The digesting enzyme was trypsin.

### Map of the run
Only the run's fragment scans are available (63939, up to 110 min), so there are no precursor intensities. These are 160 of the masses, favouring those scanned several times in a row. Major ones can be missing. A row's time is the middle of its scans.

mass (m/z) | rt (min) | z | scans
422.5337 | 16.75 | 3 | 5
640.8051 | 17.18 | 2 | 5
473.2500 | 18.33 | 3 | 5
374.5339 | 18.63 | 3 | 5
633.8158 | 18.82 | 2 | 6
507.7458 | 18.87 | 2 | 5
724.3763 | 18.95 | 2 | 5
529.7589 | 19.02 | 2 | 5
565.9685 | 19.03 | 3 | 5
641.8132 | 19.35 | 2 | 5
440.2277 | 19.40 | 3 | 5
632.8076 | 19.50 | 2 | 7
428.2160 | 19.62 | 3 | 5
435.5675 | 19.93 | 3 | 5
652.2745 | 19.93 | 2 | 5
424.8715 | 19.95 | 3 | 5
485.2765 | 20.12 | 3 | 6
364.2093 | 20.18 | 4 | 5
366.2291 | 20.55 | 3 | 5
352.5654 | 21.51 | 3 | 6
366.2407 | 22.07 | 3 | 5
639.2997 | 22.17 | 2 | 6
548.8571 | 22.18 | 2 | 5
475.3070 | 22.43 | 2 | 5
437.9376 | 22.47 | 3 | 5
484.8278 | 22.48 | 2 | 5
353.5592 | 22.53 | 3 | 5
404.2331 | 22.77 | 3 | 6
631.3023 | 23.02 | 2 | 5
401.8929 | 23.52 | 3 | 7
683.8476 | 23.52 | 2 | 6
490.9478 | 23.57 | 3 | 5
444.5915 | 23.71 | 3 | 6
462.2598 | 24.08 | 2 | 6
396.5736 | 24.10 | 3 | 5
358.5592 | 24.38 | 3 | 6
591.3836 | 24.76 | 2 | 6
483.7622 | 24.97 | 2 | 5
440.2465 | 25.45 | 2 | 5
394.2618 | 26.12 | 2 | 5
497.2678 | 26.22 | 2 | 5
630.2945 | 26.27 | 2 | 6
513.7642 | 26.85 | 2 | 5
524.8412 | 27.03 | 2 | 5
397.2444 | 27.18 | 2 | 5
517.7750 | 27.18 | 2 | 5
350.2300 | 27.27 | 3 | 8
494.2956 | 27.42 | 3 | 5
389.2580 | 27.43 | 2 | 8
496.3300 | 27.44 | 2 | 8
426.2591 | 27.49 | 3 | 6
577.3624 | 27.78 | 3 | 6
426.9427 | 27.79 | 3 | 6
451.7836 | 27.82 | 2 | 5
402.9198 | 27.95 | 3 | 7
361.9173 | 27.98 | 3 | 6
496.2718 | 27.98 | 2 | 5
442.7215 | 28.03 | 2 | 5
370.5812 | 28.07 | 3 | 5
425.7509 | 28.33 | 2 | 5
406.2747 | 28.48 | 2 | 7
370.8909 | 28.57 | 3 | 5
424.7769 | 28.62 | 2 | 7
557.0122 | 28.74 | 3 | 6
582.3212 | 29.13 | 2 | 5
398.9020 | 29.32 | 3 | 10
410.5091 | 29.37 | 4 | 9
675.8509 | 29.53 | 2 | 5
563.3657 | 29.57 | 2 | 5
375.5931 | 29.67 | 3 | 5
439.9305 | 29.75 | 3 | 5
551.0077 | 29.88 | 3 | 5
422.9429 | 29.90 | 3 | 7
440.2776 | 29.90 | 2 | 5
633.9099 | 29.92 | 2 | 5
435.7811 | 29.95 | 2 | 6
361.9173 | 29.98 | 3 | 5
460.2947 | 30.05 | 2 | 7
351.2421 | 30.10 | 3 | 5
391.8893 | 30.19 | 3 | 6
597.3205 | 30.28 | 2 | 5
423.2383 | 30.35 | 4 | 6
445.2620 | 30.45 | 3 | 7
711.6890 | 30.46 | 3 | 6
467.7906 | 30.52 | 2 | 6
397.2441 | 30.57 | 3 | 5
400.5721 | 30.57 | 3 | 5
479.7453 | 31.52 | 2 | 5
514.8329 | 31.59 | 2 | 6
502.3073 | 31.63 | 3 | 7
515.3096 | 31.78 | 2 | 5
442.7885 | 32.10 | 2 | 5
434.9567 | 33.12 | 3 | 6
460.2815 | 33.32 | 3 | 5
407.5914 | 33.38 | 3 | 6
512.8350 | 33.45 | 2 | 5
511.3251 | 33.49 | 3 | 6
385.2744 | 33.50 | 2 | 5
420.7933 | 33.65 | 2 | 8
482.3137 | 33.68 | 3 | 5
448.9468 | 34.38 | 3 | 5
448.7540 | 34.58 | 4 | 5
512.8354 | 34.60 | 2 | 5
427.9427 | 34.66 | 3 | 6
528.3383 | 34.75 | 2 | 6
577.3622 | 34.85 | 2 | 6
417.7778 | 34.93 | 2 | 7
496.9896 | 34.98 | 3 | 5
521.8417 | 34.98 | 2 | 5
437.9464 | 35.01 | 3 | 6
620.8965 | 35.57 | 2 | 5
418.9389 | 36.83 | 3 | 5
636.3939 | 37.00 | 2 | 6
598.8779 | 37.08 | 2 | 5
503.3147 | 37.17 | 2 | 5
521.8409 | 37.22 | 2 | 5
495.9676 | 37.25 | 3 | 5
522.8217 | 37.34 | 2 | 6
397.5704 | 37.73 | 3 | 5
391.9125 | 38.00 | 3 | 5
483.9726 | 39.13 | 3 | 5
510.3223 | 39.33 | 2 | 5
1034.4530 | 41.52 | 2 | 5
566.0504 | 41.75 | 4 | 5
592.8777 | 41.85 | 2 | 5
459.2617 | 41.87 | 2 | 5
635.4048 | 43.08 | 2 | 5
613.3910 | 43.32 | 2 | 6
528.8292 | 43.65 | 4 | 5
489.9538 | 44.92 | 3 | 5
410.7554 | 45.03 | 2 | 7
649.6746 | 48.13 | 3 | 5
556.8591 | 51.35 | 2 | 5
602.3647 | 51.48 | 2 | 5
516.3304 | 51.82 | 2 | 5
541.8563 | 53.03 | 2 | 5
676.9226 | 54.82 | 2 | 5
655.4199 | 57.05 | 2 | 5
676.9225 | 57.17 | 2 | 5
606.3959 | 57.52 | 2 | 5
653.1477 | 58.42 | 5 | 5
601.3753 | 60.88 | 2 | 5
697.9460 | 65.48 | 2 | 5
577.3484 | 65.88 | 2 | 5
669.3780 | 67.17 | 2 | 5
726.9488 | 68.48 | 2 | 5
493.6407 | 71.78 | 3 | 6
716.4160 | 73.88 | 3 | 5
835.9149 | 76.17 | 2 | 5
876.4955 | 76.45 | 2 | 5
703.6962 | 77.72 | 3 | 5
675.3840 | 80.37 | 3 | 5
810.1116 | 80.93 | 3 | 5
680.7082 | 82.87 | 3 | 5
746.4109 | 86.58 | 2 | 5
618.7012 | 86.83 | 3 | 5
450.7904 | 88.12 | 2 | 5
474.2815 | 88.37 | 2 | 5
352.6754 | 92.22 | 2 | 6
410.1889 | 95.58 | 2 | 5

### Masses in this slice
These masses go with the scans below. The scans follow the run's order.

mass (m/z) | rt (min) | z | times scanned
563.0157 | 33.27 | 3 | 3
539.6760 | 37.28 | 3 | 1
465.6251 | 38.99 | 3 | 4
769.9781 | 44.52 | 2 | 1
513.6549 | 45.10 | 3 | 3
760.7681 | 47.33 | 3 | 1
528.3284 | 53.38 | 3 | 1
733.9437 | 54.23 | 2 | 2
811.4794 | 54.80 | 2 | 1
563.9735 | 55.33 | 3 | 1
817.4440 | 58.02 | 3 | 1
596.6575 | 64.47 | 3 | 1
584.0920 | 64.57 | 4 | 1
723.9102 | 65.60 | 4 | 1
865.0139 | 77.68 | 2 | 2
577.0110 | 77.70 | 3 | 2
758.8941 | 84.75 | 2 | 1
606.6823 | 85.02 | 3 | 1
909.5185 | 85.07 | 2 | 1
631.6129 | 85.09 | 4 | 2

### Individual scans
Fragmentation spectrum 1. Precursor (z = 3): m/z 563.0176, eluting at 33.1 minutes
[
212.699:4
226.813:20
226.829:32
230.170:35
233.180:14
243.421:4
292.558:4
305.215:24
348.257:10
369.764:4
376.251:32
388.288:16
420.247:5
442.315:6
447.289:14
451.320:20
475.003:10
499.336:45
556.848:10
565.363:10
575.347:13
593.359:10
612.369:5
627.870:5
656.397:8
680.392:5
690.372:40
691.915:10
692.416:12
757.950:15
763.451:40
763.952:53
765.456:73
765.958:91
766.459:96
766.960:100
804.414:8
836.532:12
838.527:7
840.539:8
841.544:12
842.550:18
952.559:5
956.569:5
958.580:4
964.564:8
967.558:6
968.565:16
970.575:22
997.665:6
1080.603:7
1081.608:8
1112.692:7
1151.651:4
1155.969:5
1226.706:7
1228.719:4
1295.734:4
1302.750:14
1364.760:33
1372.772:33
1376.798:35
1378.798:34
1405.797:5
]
Peak assignments: {"y1": 451.320, "y2 2+": 442.315, "y3": 997.665, "y3 2+": 499.336, "y4": 1112.692, "y4 2+": 556.848, "y6 2+": 656.397, "b1": 376.251, "b2": 447.289, "b3": 575.347, "b4": 690.372, "b5": 804.414, "y5-NH3 2+": 612.369, "a1": 348.257, "intact tag": 305.215}
Peptide: [TMTpro]-AAQN[Deamidated]NK[TMTpro]K[TMTpro] (0.99)

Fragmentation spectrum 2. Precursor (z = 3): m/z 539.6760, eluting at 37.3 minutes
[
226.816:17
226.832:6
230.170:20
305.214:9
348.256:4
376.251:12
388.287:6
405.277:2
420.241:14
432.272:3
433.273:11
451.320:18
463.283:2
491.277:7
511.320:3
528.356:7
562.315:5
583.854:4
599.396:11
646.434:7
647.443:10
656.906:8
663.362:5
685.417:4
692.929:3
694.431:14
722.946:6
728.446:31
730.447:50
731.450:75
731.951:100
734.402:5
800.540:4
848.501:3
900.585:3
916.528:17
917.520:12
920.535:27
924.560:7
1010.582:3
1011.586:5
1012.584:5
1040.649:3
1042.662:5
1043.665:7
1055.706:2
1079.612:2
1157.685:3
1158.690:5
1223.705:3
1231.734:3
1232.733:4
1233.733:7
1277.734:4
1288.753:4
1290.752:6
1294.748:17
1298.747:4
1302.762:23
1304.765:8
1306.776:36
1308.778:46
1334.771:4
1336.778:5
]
Peak assignments: {"y1": 451.320, "y4": 1055.706, "y4 2+": 528.356, "y5 3+": 376.251, "y6 2+": 599.396, "b1": 420.241, "b2": 491.277, "b3": 562.315, "b4": 663.362, "b5": 734.402, "b6 2+": 583.854, "a2": 463.283, "intact tag": 305.214}
Peptide: [TMTpro]-DAATAK[TMTpro]K[TMTpro] (0.90)

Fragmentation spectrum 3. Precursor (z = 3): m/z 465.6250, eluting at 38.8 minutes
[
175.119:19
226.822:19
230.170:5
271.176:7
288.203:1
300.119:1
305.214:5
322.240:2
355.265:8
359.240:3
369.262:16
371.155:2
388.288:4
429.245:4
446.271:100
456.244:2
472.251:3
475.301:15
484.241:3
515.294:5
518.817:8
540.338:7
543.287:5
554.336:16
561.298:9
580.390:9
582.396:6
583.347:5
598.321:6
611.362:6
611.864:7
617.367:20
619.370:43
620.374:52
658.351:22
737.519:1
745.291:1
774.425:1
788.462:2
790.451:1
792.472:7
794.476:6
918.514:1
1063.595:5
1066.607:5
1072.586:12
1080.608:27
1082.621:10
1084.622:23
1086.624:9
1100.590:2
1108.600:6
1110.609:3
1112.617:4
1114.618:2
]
Peak assignments: no assignments
Peptide: unassigned

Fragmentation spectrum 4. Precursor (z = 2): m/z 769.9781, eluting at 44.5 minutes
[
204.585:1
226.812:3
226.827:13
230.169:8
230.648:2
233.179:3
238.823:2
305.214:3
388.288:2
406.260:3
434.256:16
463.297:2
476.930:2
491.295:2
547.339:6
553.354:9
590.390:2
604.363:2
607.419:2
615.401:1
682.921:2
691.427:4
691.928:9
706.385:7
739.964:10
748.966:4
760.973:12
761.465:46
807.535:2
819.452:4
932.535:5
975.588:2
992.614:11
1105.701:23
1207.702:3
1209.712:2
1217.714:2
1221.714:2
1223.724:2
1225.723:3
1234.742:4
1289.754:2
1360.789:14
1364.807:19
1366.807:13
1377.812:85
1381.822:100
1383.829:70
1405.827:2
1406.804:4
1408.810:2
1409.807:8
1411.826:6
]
Peak assignments: {"y2": 607.419, "y4": 807.535, "y6": 992.614, "y7": 1105.701, "y7 2+": 553.354, "b1": 434.256, "b2": 547.339, "b3": 604.363, "b5": 819.452, "b6": 932.535, "b7 2+": 682.921, "y2-NH3": 590.390, "y6-NH3": 975.588, "a1": 406.260, "p-H2O 2+": 760.973, "p-NH3 2+": 761.465, "intact tag": 305.214}
Peptide: [TMTpro]-EIGQSIK[TMTpro]R (0.99)

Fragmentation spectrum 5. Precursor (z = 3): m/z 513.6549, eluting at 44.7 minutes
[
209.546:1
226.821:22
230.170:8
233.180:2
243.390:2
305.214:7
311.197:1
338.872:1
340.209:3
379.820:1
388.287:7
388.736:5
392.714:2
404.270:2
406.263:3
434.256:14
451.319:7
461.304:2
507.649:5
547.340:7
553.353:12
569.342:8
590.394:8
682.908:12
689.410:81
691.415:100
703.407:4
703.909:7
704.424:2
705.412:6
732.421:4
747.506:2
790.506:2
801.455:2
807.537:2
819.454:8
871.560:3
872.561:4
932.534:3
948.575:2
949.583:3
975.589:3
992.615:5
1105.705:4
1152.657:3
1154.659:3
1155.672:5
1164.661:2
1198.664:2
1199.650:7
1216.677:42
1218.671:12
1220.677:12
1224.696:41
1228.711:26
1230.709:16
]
Same neutral mass as scan 4, at another charge and at about the same time. Shared peaks include that scan's b1, b2, b5, b6, y4, y6, y7 and y7 2+.
Peak assignments: {"y4": 807.537, "y4 2+": 404.270, "y6": 992.615, "y7": 1105.705, "y7 2+": 553.353, "b1": 434.256, "b2": 547.340, "b4": 732.421, "b5": 819.454, "b6": 932.534, "y2-NH3": 590.394, "y4-NH3": 790.506, "y6-NH3": 975.589, "a1": 406.263, "a4": 704.424, "p-H2O 3+": 507.649, "intact tag": 305.214}
Peptide: [TMTpro]-EIGQSIK[TMTpro]R (0.98)

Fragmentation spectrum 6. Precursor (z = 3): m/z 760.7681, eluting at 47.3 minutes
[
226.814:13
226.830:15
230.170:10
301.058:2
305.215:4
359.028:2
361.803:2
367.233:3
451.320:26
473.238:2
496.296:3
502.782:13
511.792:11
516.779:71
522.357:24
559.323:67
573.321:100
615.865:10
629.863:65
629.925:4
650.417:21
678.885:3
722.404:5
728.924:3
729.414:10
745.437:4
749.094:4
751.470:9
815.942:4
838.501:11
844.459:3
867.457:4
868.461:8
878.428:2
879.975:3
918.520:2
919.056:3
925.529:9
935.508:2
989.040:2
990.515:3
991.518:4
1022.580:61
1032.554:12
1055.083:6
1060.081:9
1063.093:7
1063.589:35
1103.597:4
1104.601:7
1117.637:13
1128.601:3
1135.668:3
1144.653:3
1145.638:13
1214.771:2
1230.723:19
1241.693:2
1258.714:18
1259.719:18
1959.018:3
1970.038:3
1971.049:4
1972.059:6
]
Peak assignments: {"y1": 451.320, "y2": 522.357, "y4": 650.417, "y5": 751.470, "y6": 838.501, "y7": 925.529, "y8": 1022.580, "y8 2+": 511.792, "y9": 1135.668, "b7": 918.520, "b8": 1032.554, "b8 2+": 516.779, "b9": 1145.638, "b9 2+": 573.321, "b10": 1258.714, "b10 2+": 629.863, "b14 2+": 815.942, "b15 2+": 844.459, "b16 2+": 879.975, "y5-H2O 2+": 367.233, "y8-H2O 2+": 502.782, "y9-H2O 2+": 559.323, "y10-H2O": 1230.723, "y10-H2O 2+": 615.865, "b9-NH3": 1128.601, "b10-NH3": 1241.693, "a9": 1117.637, "intact tag": 305.215, "b10 13C": 1259.719}
Peptide: [TMTpro]-GGRGASQNIIPSSTGAAK[TMTpro] (0.99)

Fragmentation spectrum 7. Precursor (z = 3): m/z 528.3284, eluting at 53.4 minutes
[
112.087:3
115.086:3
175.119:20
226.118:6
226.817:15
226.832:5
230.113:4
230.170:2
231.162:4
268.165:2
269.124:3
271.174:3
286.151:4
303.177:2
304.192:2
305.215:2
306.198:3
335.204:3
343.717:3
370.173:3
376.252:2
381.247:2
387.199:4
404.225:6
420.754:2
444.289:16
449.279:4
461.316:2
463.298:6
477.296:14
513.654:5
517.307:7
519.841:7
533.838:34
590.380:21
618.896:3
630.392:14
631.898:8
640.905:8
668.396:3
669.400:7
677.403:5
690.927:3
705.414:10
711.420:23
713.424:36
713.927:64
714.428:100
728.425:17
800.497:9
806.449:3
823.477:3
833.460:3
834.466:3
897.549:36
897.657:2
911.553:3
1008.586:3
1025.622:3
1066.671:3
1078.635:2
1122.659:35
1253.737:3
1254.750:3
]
Peak assignments: {"y1": 175.119, "y2": 303.177, "y3": 404.225, "y4": 517.307, "y5": 630.392, "y7": 800.497, "y8": 897.549, "y8 2+": 449.279, "y10": 1122.659, "b1": 461.316, "b1 2+": 231.162, "b3 2+": 343.717, "b5 2+": 420.754, "b6 2+": 477.296, "b7": 1066.671, "b7 2+": 533.838, "b8 2+": 590.380, "b9 2+": 640.905, "y2-NH3": 286.151, "y3-NH3": 387.199, "y9-NH3": 1008.586, "b2-NH3 2+": 271.174, "b3-NH3": 669.400, "b3-NH3 2+": 335.204, "b5-NH3": 823.477, "b9-H2O 2+": 631.898, "int. PQ": 226.118, "int. TQ": 230.113, "int. PGL": 268.165, "int. PGLL": 381.247, "imm(R-NH3)": 112.087, "intact tag": 305.215}
Peptide: [TMTpro]-RPQPGLLLTQR (0.99)

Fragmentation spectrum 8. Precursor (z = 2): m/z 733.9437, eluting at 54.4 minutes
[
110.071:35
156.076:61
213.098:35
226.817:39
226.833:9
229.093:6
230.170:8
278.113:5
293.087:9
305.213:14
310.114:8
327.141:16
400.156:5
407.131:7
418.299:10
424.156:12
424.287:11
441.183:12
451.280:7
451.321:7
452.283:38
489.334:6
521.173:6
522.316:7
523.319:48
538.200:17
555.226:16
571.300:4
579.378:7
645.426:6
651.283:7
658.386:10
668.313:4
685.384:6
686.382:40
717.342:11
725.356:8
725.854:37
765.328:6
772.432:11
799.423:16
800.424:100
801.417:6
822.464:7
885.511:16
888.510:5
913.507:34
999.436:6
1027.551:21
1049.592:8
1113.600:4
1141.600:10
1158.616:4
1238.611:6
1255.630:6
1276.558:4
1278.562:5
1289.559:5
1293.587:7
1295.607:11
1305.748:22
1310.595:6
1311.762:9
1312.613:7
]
Peak assignments: {"y1": 451.321, "y3": 579.378, "y6": 822.464, "y9": 1049.592, "b1": 418.299, "b2": 489.334, "b4": 645.426, "b7": 888.510, "intact tag": 305.213}
Peptide: [TMTpro]-LAGVGADAGK[TMTpro] (0.85)

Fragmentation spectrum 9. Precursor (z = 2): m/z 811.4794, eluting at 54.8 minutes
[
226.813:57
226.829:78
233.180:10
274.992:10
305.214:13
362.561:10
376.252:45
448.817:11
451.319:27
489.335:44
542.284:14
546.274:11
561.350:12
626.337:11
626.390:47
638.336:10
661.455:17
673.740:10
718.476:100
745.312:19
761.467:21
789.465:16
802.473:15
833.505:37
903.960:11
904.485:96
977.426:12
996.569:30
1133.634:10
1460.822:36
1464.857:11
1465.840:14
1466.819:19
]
Peak assignments: {"y1": 451.319, "y3": 661.455, "y4": 718.476, "y5": 833.505, "y6": 996.569, "y7": 1133.634, "b1": 376.252, "b2": 489.335, "b3": 626.390, "b4": 789.465, "b5": 904.485, "a4": 761.467, "p-H2O 2+": 802.473, "intact tag": 305.214}
Peptide: [TMTpro]-AIHYN[Deamidated]GPLK[TMTpro] (0.99)

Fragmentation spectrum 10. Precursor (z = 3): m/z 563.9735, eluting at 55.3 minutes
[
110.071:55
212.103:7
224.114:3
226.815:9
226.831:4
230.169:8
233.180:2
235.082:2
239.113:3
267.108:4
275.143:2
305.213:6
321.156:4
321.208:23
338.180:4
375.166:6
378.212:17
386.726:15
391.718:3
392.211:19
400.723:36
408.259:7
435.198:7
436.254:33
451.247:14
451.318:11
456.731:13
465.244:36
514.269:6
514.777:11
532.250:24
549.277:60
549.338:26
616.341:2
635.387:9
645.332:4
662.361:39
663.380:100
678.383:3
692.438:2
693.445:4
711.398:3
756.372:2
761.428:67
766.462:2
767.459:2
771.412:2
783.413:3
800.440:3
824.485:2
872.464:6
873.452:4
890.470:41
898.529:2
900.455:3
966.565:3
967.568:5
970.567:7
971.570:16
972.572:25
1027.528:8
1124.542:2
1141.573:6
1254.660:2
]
Peak assignments: {"y2": 338.180, "y4": 549.277, "y4 2+": 275.143, "y5": 662.361, "y6": 761.428, "y7": 890.470, "y8": 1027.528, "y8 2+": 514.269, "y9": 1141.573, "y10": 1254.660, "b1": 436.254, "b2": 549.338, "b3": 663.380, "b4": 800.440, "b4 2+": 400.723, "b5 2+": 465.244, "b6 2+": 514.777, "y2-NH3": 321.156, "y3-NH3": 435.198, "y4-NH3": 532.250, "y5-NH3": 645.332, "y7-H2O": 872.464, "y7-NH3": 873.452, "y9-NH3": 1124.542, "b4-NH3": 783.413, "b4-H2O 2+": 391.718, "b4-NH3 2+": 392.211, "b5-NH3 2+": 456.731, "a1": 408.259, "a3": 635.387, "int. PN": 212.103, "int. HE-CO": 239.113, "int. HE": 267.108, "int. PNY": 375.166, "imm(H)": 110.071, "intact tag": 305.213}
Peptide: [TMTpro]-MINHEVLPNYR (0.99)

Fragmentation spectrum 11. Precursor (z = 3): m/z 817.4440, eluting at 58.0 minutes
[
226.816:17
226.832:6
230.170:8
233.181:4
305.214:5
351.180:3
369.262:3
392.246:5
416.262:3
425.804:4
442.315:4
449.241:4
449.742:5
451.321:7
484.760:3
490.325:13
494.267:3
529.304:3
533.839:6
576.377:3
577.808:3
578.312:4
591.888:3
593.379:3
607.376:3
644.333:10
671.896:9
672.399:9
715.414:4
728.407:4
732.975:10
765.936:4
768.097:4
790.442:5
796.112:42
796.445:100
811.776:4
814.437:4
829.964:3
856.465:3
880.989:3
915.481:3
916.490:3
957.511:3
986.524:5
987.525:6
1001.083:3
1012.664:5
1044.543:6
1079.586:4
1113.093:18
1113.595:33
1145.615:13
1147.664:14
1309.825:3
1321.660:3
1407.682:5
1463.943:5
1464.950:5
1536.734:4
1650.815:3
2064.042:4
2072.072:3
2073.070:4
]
Peak assignments: {"y4": 416.262, "b1 2+": 369.262, "b2 2+": 425.804, "b3 2+": 490.325, "b4 2+": 533.839, "b5 2+": 607.376, "b6 2+": 671.896, "b7 2+": 715.414, "b8 2+": 765.936, "b9 2+": 829.964, "y7-CH4SO": 728.407, "y8-CH4SO": 856.465, "y9-CH4SO": 957.511, "y13-CH4SO": 1407.682, "y14-CH4SO": 1536.734, "b13-H2O 2+": 1044.543, "p-CH4SO 3+": 796.112, "p-NH3 3+": 811.776, "intact tag": 305.214, "b6 2+ 13C": 672.399, "p-CH4SO 3+ 13C": 796.445}
Peptide: [TMTpro]-K[TMTpro]LESFESTQTQM[Oxidation]AGLR (0.90)
Likely also present: [TMTpro]-SHDGLTAPAIAVEK[TMTpro]K[TMTpro], 3+, precursor 817.16. Ions: y1 451.321, b2 529.304, b3 644.333, b5 814.437, b6 915.481, b7 986.524, y3 1012.664, y8 1463.943

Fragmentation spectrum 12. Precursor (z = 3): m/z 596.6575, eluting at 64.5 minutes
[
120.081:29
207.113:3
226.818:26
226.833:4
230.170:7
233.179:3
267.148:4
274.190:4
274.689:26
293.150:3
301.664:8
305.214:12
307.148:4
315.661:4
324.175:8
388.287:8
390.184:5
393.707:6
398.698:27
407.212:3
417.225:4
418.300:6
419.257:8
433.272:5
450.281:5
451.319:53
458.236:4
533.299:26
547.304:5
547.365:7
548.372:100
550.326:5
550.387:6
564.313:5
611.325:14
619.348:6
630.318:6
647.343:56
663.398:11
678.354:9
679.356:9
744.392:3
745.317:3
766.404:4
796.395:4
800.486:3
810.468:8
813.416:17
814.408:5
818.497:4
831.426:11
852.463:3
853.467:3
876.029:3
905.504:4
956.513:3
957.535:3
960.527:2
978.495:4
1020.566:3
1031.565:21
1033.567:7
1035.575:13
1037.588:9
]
Peak assignments: {"y1": 451.319, "y2": 548.372, "y2 2+": 274.689, "y3": 663.398, "y4": 810.468, "y5": 957.535, "b1": 419.257, "b2": 533.299, "b3": 647.343, "b4": 744.392, "b5": 831.426, "b6": 978.495, "b3-NH3": 630.318, "b5-H2O": 813.416, "b5-NH3": 814.408, "a3": 619.348, "imm(F)": 120.081, "intact tag": 305.214}
Peptide: [TMTpro]-NNNPSFFDPK[TMTpro] (0.99)

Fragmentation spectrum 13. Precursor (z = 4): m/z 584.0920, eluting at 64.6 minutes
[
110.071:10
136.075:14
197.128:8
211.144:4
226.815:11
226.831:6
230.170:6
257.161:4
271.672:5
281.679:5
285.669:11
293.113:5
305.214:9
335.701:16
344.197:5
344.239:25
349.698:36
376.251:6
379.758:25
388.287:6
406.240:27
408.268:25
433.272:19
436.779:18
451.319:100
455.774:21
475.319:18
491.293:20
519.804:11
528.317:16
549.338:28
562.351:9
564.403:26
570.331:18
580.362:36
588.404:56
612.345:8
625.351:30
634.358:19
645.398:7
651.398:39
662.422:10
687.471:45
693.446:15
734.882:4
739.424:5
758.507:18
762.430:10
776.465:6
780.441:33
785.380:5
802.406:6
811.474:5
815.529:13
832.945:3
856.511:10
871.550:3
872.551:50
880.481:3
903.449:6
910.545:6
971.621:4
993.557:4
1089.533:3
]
Peak assignments: {"y1": 451.319, "y2": 564.403, "y3": 693.446, "y4": 856.511, "b1": 376.251, "b4 2+": 349.698, "b5": 811.474, "b5 2+": 406.240, "b6": 910.545, "b6 2+": 455.774, "b7 2+": 491.293, "b8 2+": 519.804, "b10 2+": 634.358, "b12 2+": 739.424, "b10-H2O 2+": 625.351, "imm(H)": 110.071, "imm(Y)": 136.075, "intact tag": 305.214}
Peptide: [TMTpro]-AQGHIVAGQTPLYEIK[TMTpro] (0.98)
Likely also present: [TMTpro]-MLINATQQEELR, 3+, precursor 583.99. Ions: b2 549.338, b3 662.422, b4 776.465, y6 802.406, y7 903.449

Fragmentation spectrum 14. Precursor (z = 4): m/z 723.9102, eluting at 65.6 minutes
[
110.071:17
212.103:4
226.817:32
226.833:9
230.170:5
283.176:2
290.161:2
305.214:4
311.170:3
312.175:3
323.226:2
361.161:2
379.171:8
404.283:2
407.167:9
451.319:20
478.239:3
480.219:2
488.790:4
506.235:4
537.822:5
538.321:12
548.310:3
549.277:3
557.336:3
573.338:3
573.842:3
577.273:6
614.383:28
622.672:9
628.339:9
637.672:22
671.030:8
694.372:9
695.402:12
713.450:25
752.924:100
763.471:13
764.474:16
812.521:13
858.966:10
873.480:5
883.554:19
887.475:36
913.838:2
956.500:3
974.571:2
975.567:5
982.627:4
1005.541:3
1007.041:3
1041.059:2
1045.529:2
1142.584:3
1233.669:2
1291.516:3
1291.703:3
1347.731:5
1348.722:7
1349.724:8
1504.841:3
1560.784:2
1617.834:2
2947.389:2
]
Peak assignments: {"y1": 451.319, "y2": 614.383, "y3": 713.450, "y4": 812.521, "y5": 883.554, "y6": 982.627, "b8 2+": 557.336, "b11": 1504.841, "b11 2+": 752.924, "b13 2+": 858.966, "b14 2+": 887.475, "b15 3+": 637.672, "b16 2+": 1005.541, "b17 2+": 1041.059, "b17 3+": 694.372, "int. PN[Deamidated]GH": 407.167, "int. PN[Deamidated]GHV": 506.235, "int. PN[Deamidated]GHVA": 577.273, "imm(H)": 110.071, "intact tag": 305.214}
Peptide: [TMTpro]-QGIRPGTVIYDPN[Deamidated]GHVAVVYK[TMTpro] (0.95)

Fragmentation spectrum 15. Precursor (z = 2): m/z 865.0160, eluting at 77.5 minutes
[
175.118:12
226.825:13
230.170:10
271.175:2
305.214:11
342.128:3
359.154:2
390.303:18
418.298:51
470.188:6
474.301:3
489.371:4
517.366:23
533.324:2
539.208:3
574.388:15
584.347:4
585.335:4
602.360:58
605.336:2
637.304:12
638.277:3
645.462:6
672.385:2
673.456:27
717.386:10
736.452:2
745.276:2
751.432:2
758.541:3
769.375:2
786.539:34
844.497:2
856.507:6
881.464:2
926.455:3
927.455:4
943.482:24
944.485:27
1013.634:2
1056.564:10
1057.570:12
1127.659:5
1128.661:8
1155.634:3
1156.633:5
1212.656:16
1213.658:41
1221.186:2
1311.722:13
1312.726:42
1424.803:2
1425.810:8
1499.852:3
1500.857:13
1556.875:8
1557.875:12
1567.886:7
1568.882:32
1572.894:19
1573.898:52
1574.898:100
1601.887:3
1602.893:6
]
Peak assignments: {"y1": 175.118, "y4": 474.301, "y5": 602.360, "y6": 717.386, "y8": 943.482, "y9": 1056.564, "y10": 1155.634, "y11": 1212.656, "y12": 1311.722, "b1": 418.298, "b2": 517.366, "b3": 574.388, "b4": 673.456, "b5": 786.539, "b8": 1127.659, "y2-NH3": 271.175, "y5-H2O": 584.347, "y5-NH3": 585.335, "y8-NH3": 926.455, "b11-NH3": 1424.803, "a1": 390.303, "a2": 489.371, "a4": 645.462, "a5": 758.541, "int. PED": 342.128, "int. PEDQ": 470.188, "intact tag": 305.214, "y8 13C": 944.485, "y9 13C": 1057.570}
Peptide: [TMTpro]-LVGVIPEDQSVLR (0.99)

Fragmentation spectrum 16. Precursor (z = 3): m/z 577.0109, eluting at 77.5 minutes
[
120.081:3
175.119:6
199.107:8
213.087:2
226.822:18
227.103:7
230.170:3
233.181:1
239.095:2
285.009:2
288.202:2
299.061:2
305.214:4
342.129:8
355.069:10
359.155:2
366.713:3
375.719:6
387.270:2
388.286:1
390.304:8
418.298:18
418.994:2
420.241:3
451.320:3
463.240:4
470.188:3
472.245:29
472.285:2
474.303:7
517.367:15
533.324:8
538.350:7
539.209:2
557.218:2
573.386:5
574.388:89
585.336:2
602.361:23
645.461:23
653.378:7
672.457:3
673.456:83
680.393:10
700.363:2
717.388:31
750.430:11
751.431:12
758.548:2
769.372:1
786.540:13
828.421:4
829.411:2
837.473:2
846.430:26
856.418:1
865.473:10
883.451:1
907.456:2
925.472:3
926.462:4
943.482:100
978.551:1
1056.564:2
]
The same neutral mass as scan 15, at another charge and at about the same time. The peaks in common include that scan's b4, b5, y1, y4, y5, y6, y8 and y9.
Peak assignments: {"y1": 175.119, "y2": 288.202, "y3": 387.270, "y4": 474.303, "y5": 602.361, "y6": 717.388, "y7": 846.430, "y8": 943.482, "y8 2+": 472.245, "y9": 1056.564, "b1": 418.298, "b2": 517.367, "b3": 574.388, "b4": 673.456, "b5": 786.540, "y5-NH3": 585.336, "y6-NH3": 700.363, "y7-H2O": 828.421, "y7-NH3": 829.411, "y8-H2O": 925.472, "y8-NH3": 926.462, "y8-H2O 2+": 463.240, "a1": 390.304, "a4": 645.461, "a5": 758.548, "int. PE-CO": 199.107, "int. PE": 227.103, "int. PED": 342.129, "int. PEDQ": 470.188, "int. PEDQS": 557.218, "intact tag": 305.214}
Peptide: [TMTpro]-LVGVIPEDQSVLR (0.99)

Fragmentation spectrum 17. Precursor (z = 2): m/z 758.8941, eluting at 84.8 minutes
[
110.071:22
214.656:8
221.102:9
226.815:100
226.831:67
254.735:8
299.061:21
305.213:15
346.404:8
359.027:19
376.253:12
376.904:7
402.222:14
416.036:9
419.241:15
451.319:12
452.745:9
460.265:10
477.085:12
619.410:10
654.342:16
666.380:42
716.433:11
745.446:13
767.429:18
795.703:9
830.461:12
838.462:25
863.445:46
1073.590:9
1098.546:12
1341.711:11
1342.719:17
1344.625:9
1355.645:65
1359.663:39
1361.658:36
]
Peak assignments: {"y3": 419.241, "y7": 863.445, "b1": 376.253, "b3": 654.342, "b4": 767.429, "b5": 838.462, "b7": 1098.546, "y3-NH3": 402.222, "intact tag": 305.213}
Peptide: [TMTpro]-AYDLAMEMIR (0.99)

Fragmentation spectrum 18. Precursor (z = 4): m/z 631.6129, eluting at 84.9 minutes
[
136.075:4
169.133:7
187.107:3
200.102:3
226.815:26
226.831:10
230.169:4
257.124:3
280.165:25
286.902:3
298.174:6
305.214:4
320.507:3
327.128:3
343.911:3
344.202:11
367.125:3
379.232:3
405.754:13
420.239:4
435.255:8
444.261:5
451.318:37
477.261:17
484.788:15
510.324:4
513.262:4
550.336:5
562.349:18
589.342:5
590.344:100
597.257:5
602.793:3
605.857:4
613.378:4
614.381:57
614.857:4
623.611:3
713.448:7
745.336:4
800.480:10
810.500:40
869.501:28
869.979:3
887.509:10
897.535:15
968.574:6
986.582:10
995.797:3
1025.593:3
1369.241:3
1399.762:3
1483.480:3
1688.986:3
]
Peak assignments: {"y1": 451.318, "y2": 614.381, "y3": 713.448, "y4": 810.500, "y4 2+": 405.754, "y5": 897.535, "y6": 1025.593, "b1": 420.239, "b2": 477.261, "b3": 590.344, "b5": 800.480, "b6": 887.509, "b7": 986.582, "b6-H2O": 869.501, "b7-H2O": 968.574, "a3": 562.349, "int. SV": 187.107, "int. AQ": 200.102, "int. QQ": 257.124, "int. PLS-H2O": 280.165, "int. PLS": 298.174, "int. PLSVI": 510.324, "imm(Y)": 136.075, "intact tag": 305.214}
Peptide: [TMTpro]-DGIPLSVIEAAQQSPVYK[TMTpro] (0.99)

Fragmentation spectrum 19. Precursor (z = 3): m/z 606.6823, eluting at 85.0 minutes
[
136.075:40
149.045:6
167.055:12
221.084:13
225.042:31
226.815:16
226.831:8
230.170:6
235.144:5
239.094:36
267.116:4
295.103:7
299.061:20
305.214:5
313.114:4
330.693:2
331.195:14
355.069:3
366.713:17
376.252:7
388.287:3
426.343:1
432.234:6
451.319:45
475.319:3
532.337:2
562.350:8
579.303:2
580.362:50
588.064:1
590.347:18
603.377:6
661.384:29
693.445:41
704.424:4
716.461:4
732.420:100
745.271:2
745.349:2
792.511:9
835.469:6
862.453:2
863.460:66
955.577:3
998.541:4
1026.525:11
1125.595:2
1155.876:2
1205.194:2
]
Peak assignments: {"y1": 451.319, "y2": 580.362, "y3": 693.445, "y4": 792.511, "y5": 955.577, "b1": 376.252, "b2": 475.319, "b3": 590.347, "b4": 661.384, "b5": 732.420, "b6": 863.460, "b7": 1026.525, "b8": 1125.595, "a3": 562.350, "a5": 704.424, "a6": 835.469, "imm(Y)": 136.075, "intact tag": 305.214}
Peptide: [TMTpro]-AVDAAMYVLEK[TMTpro] (0.99)

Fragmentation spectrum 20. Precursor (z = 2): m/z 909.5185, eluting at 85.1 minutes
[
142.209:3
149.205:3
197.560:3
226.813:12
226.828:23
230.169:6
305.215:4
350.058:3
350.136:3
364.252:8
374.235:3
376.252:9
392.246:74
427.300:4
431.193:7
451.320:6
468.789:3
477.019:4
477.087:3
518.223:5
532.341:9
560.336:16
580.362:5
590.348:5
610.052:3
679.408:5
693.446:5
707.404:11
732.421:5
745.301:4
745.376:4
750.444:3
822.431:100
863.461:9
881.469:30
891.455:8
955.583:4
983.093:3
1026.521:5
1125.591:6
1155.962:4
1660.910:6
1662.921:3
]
Same neutral mass as scan 19, in a different charge state and at about the same time. Recurring here: scan 19's b5, b6, b7, b8, y1, y2, y3 and y5.
Peak assignments: {"y1": 451.320, "y2": 580.362, "y3": 693.446, "y5": 955.583, "b1": 376.252, "b3": 590.348, "b5": 732.421, "b6": 863.461, "b7": 1026.521, "b8": 1125.591, "intact tag": 305.215}
Peptide: [TMTpro]-AVDAAMYVLEK[TMTpro] (0.90)

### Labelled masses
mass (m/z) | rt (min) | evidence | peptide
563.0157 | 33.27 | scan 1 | [TMTpro]-AAQN[Deamidated]NK[TMTpro]K[TMTpro]
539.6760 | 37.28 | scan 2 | [TMTpro]-DAATAK[TMTpro]K[TMTpro]
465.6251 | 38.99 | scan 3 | unknown
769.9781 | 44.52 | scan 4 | [TMTpro]-EIGQSIK[TMTpro]R
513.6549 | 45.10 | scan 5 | [TMTpro]-EIGQSIK[TMTpro]R
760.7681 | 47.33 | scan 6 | [TMTpro]-GGRGASQNIIPSSTGAAK[TMTpro]
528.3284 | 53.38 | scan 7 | [TMTpro]-RPQPGLLLTQR
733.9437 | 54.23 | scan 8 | [TMTpro]-LAGVGADAGK[TMTpro]
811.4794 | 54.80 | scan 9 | [TMTpro]-AIHYN[Deamidated]GPLK[TMTpro]
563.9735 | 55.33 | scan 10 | [TMTpro]-MINHEVLPNYR
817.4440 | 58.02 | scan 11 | [TMTpro]-K[TMTpro]LESFESTQTQM[Oxidation]AGLR
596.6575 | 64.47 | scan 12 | [TMTpro]-NNNPSFFDPK[TMTpro]
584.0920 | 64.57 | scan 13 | [TMTpro]-AQGHIVAGQTPLYEIK[TMTpro]
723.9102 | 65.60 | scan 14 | [TMTpro]-QGIRPGTVIYDPN[Deamidated]GHVAVVYK[TMTpro]
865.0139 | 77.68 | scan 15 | [TMTpro]-LVGVIPEDQSVLR
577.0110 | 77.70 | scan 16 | [TMTpro]-LVGVIPEDQSVLR
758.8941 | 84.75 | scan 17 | [TMTpro]-AYDLAMEMIR
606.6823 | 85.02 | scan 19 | [TMTpro]-AVDAAMYVLEK[TMTpro]
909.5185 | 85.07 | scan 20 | [TMTpro]-AVDAAMYVLEK[TMTpro]
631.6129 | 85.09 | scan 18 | [TMTpro]-DGIPLSVIEAAQQSPVYK[TMTpro]